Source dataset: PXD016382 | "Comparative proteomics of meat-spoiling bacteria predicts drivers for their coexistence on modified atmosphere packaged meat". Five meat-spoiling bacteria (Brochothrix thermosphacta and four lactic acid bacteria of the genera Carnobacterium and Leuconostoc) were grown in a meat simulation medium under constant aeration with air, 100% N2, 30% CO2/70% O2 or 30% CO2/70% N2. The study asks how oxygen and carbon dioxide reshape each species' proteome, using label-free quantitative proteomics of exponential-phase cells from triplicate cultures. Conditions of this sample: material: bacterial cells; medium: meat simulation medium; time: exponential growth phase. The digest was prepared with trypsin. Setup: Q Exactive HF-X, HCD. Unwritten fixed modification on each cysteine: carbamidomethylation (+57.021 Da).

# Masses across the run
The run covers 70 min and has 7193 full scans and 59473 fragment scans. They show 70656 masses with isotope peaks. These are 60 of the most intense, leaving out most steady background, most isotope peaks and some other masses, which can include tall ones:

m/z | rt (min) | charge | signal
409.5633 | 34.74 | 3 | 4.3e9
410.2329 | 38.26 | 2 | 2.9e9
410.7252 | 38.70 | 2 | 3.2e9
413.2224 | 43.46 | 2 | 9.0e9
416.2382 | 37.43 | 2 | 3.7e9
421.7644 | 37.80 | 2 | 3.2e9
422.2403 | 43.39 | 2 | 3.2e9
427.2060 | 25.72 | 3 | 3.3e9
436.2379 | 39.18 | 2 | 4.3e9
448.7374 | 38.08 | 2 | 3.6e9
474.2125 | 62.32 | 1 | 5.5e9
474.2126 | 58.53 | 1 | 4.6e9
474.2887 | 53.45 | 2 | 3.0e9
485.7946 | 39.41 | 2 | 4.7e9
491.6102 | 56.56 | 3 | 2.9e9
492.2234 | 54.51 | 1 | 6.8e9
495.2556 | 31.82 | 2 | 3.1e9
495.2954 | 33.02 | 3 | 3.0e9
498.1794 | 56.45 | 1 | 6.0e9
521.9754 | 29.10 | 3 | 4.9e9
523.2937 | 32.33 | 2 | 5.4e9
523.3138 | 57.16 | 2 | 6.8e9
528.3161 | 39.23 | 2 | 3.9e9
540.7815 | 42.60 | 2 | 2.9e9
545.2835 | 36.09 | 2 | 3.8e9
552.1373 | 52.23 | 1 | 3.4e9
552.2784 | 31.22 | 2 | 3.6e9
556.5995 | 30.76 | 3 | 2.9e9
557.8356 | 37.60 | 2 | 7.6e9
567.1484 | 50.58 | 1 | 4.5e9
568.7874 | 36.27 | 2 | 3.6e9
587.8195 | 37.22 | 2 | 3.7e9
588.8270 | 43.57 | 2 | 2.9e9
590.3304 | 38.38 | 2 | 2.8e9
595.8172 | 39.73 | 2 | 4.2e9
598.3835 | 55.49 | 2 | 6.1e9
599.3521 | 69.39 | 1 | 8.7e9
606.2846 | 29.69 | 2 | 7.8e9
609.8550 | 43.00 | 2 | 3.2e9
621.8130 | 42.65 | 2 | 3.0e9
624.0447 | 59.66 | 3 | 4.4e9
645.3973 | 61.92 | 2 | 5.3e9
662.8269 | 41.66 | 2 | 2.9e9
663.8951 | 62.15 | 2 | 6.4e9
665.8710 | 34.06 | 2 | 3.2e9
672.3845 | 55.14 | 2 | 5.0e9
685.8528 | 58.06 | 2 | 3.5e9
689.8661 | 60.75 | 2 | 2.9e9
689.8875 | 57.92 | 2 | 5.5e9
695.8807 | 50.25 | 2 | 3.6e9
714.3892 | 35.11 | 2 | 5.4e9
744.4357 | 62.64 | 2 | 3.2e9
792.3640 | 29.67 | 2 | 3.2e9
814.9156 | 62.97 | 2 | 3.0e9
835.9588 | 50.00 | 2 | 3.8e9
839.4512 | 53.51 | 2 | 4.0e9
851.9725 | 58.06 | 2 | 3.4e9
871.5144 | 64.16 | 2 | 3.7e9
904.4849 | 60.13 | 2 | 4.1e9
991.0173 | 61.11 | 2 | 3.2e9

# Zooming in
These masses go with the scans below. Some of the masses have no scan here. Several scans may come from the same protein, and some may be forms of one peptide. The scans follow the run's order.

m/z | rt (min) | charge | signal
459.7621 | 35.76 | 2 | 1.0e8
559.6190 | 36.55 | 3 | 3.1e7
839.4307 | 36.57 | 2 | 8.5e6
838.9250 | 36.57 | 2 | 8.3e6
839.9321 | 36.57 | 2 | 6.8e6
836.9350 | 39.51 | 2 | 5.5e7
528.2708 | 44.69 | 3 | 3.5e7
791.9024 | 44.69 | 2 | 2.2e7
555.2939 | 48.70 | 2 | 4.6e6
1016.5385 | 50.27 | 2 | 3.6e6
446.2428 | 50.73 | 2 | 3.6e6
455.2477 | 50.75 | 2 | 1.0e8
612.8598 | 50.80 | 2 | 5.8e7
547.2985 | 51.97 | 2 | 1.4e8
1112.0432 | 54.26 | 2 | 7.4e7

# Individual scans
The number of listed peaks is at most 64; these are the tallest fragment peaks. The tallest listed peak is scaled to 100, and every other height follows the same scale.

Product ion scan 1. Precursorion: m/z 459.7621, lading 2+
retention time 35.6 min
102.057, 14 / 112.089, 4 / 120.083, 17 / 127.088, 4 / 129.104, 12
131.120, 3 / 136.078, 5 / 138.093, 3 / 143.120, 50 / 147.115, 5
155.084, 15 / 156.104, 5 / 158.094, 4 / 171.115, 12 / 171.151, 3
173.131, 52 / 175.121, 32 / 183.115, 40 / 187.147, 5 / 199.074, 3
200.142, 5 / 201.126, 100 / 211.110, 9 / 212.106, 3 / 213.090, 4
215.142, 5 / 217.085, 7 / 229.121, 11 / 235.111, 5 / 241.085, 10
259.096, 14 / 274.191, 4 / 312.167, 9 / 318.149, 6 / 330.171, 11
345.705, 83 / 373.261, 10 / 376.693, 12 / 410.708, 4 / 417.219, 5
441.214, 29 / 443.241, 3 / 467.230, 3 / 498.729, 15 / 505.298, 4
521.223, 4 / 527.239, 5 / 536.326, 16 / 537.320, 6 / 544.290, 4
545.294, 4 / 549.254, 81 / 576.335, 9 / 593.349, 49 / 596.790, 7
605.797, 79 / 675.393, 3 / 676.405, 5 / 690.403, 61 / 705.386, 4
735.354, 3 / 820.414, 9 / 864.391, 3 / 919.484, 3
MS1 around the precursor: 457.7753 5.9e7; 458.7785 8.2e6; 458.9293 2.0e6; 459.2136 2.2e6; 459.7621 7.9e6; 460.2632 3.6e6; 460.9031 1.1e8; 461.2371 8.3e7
Potential peptides:
1. EVPGYVVR (confidence 99%)
Interpreted peaks: 201.126: a2; 345.705: y6++; 690.403: y6; 593.349: y5; 175.121: y1; 536.326: y4; 102.057: a1; 229.121: b2; 373.261: y3; 211.110: b2-H2O; 318.149: PGY internal; 136.078: immonium Y; 417.219: VPGY internal; 274.191: y2; 112.089: immonium R-NH3; 158.094: y1-NH3
Probable second peptide in the scan: EVEVVDEAAMKR (3+), giving 505.298: y4; 576.335: y5; 705.386: y6; 820.414: y7; 919.484: y8

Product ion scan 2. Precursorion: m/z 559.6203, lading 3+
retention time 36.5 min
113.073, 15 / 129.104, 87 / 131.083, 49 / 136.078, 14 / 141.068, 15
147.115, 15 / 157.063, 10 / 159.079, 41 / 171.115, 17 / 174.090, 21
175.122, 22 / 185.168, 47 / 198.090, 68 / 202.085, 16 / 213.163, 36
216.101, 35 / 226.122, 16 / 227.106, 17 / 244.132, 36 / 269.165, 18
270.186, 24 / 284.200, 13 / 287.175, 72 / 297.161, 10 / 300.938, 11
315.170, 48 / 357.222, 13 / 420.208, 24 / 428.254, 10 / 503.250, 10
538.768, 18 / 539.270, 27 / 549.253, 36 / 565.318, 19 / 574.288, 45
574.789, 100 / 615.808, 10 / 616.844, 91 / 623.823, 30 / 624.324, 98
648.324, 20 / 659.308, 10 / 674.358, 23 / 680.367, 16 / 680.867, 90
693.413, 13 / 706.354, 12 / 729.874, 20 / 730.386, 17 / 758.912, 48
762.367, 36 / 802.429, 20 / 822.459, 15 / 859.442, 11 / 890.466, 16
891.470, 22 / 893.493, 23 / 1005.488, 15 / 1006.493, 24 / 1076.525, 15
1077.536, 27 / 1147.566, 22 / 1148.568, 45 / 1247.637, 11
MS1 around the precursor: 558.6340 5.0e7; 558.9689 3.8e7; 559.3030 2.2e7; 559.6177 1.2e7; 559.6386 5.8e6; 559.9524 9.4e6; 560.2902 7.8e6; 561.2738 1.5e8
Potential peptides:
1. NSQDPELAEKYNLR (confidence 90%)
Interpreted peaks: 616.844: y10++; 674.358: y11++; 893.493: y7; 175.122: y1; 174.090: a2; 729.874: y12-NH3++; 565.318: y4; 202.085: b2; 822.459: y6; 136.078: immonium Y; 693.413: y5
Probable second peptide in the scan: ASGVIVAADKNVEMNR (3+), giving 159.079: b2; 216.101: b3; 315.170: b4; 420.208: y3; 428.254: b5; 549.253: y4; 648.324: y5; 762.367: y6; 890.466: y7; 1005.488: y8; 1076.525: y9; 1147.566: y10

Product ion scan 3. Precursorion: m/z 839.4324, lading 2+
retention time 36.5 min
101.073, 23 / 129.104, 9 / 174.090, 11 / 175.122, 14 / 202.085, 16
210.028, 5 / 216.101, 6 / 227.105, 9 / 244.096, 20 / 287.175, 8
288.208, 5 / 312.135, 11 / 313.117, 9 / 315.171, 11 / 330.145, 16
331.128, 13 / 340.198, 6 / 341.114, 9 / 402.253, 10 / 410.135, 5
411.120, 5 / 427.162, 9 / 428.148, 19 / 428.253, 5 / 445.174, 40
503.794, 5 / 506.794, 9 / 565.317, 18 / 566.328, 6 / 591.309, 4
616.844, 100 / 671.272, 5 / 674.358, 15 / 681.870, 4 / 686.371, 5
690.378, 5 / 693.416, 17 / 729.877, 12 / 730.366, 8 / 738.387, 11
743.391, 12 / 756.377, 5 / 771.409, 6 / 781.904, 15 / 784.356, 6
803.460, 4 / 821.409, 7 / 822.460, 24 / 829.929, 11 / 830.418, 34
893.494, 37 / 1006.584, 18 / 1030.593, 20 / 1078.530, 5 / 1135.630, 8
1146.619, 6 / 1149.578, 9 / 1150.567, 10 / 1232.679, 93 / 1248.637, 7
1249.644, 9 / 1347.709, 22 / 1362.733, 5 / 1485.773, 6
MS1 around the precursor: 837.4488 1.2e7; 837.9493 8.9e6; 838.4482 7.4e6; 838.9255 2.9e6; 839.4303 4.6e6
Potential peptides:
1. NSQDPELAEKYNLR as its M+1 isotope (confidence 99%)
Interpreted peaks: 616.844: y10++; 1232.679: y10; 445.174: b4; 893.494: y7; 830.418: precursor-NH3++; 822.460: y6; 101.073: immonium Q; 1347.709: y11; 244.096: QD internal; 428.148: b4-NH3; 565.317: y4; 1006.584: y8; 693.416: y5; 202.085: b2; 330.145: b3; 674.358: y11++; 781.904: y13++; 175.122: y1; 331.128: SQD internal; 729.877: y12-NH3++; 738.387: y12++; 829.929: precursor-H2O++; 312.135: b3-H2O; 174.090: a2; 402.253: y3; 227.105: PE internal; 313.117: b3-NH3; 427.162: b4-H2O; 1135.630: y9; 216.101: SQ internal; 784.356: b7; 503.794: y8++; 671.272: b6; 288.208: y2

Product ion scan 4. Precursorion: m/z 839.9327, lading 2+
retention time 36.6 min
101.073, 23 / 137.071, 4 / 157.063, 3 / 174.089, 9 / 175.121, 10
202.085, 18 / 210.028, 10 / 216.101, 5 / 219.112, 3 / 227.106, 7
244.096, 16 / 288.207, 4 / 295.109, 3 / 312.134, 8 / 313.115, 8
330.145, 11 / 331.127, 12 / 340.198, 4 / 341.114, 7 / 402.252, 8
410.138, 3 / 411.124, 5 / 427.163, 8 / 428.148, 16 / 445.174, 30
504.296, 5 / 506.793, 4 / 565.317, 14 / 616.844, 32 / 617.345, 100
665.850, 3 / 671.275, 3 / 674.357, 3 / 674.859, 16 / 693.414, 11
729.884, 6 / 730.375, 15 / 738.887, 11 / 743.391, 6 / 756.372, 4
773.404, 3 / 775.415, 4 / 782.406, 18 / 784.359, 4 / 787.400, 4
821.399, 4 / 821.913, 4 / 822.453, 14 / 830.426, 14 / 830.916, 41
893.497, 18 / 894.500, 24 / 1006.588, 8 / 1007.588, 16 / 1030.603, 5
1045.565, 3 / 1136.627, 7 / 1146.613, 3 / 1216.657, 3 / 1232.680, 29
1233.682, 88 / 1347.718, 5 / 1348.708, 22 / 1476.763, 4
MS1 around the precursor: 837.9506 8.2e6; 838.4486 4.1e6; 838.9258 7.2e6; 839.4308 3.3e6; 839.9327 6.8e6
Potential peptides:
1. NSQDPELAEKYNLR as its M+2 isotope (confidence 99%)
Interpreted peaks: 617.345: y10++ isotope; 1233.682: y10 isotope; 616.844: y10++; 445.174: b4; 1232.680: y10; 894.500: y7 isotope; 101.073: immonium Q; 202.085: b2; 893.497: y7; 1007.588: y8 isotope; 674.859: y11++ isotope; 428.148: b4-NH3; 822.453: y6; 565.317: y4; 331.127: SQD internal; 693.414: y5; 330.145: b3; 175.121: y1; 174.089: a2; 1006.588: y8; 427.163: b4-H2O; 402.252: y3; 312.134: b3-H2O; 313.115: b3-NH3; 1347.718: y11; 288.207: y2; 784.359: b7; 671.275: b6; 665.850: y11-NH3++; 674.357: y11++

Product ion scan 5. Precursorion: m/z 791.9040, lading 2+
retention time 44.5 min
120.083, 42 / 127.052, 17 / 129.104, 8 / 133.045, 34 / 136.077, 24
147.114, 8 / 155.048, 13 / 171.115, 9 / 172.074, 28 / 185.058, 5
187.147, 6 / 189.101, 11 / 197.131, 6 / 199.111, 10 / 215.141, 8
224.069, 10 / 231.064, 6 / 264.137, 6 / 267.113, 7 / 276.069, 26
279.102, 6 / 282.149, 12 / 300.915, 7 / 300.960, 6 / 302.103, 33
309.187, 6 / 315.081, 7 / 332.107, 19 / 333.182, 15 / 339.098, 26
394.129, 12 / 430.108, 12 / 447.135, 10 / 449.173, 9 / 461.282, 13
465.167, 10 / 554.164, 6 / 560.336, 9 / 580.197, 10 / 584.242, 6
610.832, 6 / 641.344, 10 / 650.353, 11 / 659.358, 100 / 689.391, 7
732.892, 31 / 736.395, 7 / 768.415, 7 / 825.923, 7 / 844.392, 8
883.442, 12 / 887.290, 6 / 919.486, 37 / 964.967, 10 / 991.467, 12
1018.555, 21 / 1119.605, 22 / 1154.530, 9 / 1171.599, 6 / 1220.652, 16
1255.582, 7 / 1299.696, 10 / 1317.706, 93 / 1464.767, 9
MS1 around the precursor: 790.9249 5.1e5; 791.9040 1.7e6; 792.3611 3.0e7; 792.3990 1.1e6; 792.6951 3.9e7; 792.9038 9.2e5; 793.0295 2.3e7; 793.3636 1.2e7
Potential peptides:
1. ITLTYFDTEGASHK (confidence 90%)
Interpreted peaks: 120.083: immonium F; 136.077: immonium Y; 991.467: y9; 1154.530: y10; 215.141: b2; 129.104: y1-H2O; 844.392: y8; 147.114: y1; 1255.582: y11; 197.131: b2-H2O; 187.147: a2

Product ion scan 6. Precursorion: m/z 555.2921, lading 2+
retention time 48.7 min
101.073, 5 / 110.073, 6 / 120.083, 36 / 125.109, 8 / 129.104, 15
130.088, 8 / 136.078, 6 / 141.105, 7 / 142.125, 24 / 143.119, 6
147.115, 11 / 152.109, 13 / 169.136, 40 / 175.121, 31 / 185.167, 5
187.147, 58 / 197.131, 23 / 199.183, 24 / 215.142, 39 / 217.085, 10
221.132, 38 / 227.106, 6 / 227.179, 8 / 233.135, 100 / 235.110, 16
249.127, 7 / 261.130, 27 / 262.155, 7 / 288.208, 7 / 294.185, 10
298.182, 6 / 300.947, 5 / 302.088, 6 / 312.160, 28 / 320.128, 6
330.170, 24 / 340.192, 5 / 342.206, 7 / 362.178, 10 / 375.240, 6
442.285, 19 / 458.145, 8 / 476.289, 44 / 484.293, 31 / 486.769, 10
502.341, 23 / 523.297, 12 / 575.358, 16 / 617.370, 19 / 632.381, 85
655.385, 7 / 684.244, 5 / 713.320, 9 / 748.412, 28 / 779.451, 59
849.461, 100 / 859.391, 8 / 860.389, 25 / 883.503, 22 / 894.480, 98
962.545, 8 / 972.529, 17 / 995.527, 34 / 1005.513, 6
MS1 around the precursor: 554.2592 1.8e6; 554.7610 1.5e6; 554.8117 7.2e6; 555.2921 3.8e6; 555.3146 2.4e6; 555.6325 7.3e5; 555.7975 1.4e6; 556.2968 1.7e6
Potential peptides:
1. M[+15.9949]ITMDTIIR (confidence 90%)
Interpreted peaks: 849.461: y7; 233.135: a2; 175.121: y1; 748.412: y6; 261.130: b2; 502.341: y4; 197.131: b2-CH4SO; 617.370: y5; 523.297: precursor-CH4SO++; 362.178: b3; 962.545: y8; 288.208: y2; 298.182: b3-CH4SO
Probable second peptide in the scan: LTDFGVTLSR (2+), giving 215.142: b2; 262.155: y2; 330.170: b3; 375.240: y3; 476.289: y4; 575.358: y5; 632.381: y6; 779.451: y7; 894.480: y8; 995.527: y9

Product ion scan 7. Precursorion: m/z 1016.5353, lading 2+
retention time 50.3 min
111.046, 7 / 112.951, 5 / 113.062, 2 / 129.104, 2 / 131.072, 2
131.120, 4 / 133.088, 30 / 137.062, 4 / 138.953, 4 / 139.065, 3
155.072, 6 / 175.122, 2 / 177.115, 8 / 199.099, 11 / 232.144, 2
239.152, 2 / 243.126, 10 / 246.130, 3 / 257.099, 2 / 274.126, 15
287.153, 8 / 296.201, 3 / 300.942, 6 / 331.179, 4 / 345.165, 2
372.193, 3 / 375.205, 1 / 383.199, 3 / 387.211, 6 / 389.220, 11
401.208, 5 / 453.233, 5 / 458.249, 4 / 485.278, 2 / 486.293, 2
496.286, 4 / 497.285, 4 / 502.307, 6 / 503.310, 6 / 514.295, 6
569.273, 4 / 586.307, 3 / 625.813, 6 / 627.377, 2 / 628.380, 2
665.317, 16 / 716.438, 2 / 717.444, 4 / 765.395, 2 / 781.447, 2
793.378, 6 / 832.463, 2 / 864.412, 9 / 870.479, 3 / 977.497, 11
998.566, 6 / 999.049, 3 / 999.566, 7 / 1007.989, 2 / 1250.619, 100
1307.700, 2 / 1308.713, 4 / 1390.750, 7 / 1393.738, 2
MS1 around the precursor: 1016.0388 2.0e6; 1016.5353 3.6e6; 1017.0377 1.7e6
Potential peptides: unknown

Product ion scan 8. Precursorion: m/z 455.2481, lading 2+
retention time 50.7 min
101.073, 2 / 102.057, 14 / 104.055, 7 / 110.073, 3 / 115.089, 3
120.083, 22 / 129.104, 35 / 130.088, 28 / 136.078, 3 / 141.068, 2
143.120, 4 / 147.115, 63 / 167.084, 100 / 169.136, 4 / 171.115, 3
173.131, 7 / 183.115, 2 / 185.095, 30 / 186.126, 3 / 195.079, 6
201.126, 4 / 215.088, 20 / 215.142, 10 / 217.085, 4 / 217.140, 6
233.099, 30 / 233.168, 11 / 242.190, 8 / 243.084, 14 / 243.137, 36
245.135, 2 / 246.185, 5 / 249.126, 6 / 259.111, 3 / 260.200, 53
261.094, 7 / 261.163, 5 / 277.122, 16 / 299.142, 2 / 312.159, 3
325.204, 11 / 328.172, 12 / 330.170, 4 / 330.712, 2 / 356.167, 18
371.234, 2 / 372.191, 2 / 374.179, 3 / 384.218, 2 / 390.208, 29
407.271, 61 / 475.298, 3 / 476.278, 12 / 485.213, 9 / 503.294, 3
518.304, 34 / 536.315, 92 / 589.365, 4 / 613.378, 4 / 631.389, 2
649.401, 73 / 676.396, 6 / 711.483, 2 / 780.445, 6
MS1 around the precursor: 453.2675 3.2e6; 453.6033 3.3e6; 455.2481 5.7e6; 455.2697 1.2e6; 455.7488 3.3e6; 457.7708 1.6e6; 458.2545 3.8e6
Potential peptides:
1. EMIEFLK (confidence 99%)
Interpreted peaks: 536.315: y4; 649.401: y5; 147.115: y1; 407.271: y3; 260.200: y2; 243.137: IE internal; 129.104: y1-H2O; 518.304: y4-H2O; 233.099: a2; 390.208: IEF internal; 130.088: y1-NH3; 120.083: immonium F; 356.167: b3-H2O; 277.122: EF internal; 102.057: a1; 243.084: b2-H2O; 325.204: y5++; 233.168: FL-CO internal; 215.142: IE-CO internal; 485.213: b4-H2O; 242.190: y2-H2O; 261.094: b2; 104.055: immonium M; 249.126: EF-CO internal; 217.140: MI-CO internal; 780.445: y6; 261.163: FL internal; 503.294: IEFL internal; 259.111: EF-H2O internal; 374.179: b3; 631.389: y5-H2O; 245.135: MI internal

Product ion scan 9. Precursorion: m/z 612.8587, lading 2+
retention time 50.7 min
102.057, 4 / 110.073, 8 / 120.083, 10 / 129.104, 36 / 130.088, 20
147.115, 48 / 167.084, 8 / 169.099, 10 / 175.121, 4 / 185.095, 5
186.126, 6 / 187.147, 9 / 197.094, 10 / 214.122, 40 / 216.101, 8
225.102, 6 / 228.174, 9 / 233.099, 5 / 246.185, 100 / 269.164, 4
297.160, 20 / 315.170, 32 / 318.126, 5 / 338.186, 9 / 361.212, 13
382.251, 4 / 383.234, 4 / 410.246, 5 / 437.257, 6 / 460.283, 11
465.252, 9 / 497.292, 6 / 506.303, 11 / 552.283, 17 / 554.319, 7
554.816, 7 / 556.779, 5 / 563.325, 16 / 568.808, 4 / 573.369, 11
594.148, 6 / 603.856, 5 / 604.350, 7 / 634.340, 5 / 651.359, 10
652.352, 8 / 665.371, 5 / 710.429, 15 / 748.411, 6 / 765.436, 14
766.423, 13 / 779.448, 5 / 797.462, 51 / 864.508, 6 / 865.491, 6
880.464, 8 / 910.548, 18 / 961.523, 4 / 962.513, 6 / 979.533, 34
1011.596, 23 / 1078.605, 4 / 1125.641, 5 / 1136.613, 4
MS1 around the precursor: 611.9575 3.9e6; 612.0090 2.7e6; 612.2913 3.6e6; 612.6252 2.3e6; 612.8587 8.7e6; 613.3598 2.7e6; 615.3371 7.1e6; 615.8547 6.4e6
Potential peptides:
1. GGVGLAAPQLDVK (confidence 40%)
Interpreted peaks: 246.185: y2; 147.115: y1; 214.122: b3; 129.104: y1-H2O; 979.533: b11; 1011.596: y10; 297.160: APQ internal; 130.088: y1-NH3; 361.212: y3; 506.303: y10++; 169.099: AP internal; 228.174: y2-H2O; 604.350: precursor-NH3++; 186.126: a3; 497.292: y10-H2O++; 864.508: b10; 437.257: b6-H2O; 962.513: b11-NH3; 603.856: precursor-H2O++; 410.246: APQL internal; 961.523: b11-H2O; 1078.605: b12

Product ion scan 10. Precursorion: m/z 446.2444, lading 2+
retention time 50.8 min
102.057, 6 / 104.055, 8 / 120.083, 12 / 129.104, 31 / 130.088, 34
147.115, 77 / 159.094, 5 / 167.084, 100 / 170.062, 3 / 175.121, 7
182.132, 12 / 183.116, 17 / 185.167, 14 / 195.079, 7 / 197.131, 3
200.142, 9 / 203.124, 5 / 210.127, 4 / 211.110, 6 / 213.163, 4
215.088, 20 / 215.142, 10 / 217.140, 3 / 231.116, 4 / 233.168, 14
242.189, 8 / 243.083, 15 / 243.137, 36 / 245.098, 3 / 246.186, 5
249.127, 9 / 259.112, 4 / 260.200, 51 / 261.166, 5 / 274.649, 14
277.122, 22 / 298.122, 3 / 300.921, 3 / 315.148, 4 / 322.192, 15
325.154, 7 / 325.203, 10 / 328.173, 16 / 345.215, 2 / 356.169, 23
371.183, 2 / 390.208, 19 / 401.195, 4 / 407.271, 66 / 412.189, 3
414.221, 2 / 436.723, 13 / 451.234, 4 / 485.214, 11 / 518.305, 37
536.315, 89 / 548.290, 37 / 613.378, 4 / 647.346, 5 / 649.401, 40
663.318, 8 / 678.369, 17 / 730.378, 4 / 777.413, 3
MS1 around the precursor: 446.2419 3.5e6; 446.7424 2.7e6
Compared with scan 8, the neutral mass is about 18.01 Da lighter. Recurring here: that scan's y1, y2, y3, y4, y5 and y5++. Moved by the same mass: that scan's b2 to 243.083, b3 to 356.169.
Potential peptides:
1. [-18.0106]-EMIEFLK (confidence 75%)
Interpreted peaks: 536.315: y4; 147.115: y1; 407.271: y3; 260.200: y2; 649.401: y5; 518.305: y4-H2O; 243.137: IE internal; 130.088: y1-NH3; 129.104: y1-H2O; 356.169: b3; 277.122: EF internal; 215.088: a2; 390.208: IEF internal; 328.173: a3; 243.083: b2; 233.168: FL-CO internal; 120.083: immonium F; 485.214: b4; 325.203: y5++; 215.142: IE-CO internal; 249.127: EF-CO internal; 104.055: immonium M; 242.189: y2-H2O; 102.057: immonium E; 261.166: FL internal; 259.112: EF-H2O internal

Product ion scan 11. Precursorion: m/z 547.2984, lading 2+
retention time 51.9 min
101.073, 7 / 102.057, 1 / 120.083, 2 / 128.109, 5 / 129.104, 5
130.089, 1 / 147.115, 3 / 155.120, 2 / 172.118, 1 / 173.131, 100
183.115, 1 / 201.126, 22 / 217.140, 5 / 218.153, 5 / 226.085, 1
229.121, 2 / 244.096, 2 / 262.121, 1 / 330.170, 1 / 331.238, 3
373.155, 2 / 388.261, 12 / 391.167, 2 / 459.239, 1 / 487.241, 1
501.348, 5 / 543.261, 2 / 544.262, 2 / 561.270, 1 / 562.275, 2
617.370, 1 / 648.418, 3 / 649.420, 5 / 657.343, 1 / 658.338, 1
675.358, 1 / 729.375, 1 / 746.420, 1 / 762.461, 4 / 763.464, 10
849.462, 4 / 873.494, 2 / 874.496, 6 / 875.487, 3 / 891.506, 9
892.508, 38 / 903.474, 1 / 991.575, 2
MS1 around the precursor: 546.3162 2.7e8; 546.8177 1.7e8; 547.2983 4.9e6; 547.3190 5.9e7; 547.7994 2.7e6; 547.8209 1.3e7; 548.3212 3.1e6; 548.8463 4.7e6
Potential peptides:
1. MITMDTIIR (confidence 90%)
Interpreted peaks: 217.140: a2; 849.462: y7; 617.370: y5

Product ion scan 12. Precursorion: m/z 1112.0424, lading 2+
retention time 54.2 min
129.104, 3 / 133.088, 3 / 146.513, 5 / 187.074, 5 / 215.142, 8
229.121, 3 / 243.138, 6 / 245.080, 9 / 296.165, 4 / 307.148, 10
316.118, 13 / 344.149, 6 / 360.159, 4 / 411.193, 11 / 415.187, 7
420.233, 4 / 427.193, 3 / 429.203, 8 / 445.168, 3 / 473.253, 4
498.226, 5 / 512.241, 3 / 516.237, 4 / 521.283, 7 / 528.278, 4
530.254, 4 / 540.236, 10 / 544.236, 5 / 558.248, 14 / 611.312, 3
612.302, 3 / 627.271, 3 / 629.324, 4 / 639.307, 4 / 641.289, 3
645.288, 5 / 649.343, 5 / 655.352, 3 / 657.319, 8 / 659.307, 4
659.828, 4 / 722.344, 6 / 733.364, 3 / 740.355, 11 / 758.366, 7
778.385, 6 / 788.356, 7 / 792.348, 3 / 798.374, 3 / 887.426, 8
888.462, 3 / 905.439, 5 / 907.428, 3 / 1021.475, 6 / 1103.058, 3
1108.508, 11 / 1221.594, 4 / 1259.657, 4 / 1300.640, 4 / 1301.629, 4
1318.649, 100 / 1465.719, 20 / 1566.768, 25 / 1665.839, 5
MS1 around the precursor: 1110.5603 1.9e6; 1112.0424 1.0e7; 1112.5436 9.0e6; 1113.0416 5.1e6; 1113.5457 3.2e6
Potential peptides:
1. EIADEVTFPLSNEEQTLCK (confidence 99%)
Interpreted peaks: 1318.649: y11; 1566.768: y13; 1465.719: y12; 558.248: b5; 316.118: ADE internal; 1108.508: y9; 411.193: b4-H2O; 740.355: b7-H2O; 540.236: b5-H2O; 307.148: y2; 245.080: DE internal; 657.319: b6; 429.203: b4; 887.426: b8-H2O; 215.142: a2; 415.187: ADEV internal; 758.366: b7; 521.283: y4; 243.138: b2; 344.149: DEV internal; 1021.475: y8; 778.385: y6; 649.343: y5; 905.439: b8; 187.074: AD internal; 1665.839: y14; 420.233: y3; 659.828: y11++; 629.324: a6; 1301.629: y11-NH3; 639.307: b6-H2O; 296.165: b3-H2O; 1221.594: y10; 1300.640: y11-H2O; 530.254: a5; 733.364: y12++; 129.104: y1-H2O; 907.428: y7; 229.121: EV internal

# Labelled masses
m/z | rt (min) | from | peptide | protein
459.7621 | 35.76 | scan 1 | EVPGYVVR | def
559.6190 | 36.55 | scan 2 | NSQDPELAEKYNLR | def
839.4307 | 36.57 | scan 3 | NSQDPELAEKYNLR as its M+1 isotope | def
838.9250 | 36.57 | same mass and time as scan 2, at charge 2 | NSQDPELAEKYNLR | def
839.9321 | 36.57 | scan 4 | NSQDPELAEKYNLR as its M+2 isotope | def
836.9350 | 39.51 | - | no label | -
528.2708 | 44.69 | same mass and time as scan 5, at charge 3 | ITLTYFDTEGASHK | def
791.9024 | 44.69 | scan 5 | ITLTYFDTEGASHK | def
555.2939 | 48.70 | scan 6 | M[+15.9949]ITMDTIIR | def
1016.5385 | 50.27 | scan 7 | no label | -
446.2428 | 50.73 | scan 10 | [-18.0106]-EMIEFLK (uncertain) | def, if the peptide is right
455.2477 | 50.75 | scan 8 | EMIEFLK | def
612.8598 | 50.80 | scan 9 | GGVGLAAPQLDVK (only a guess) | a variant or close relative of def, if the peptide is right
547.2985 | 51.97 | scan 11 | MITMDTIIR | def
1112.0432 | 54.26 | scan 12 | EIADEVTFPLSNEEQTLCK | def

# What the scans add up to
- Scans 1, 2, 3, 4, 5, 6, 8, 11 and 12: 6 peptides of Peptide deformylase (def, A0A7Z8CXL8). These scans cover residues 1-9, 17-56, 119-126 and 130-143 of its 186 residues. Scans 9 and 10 may belong here too.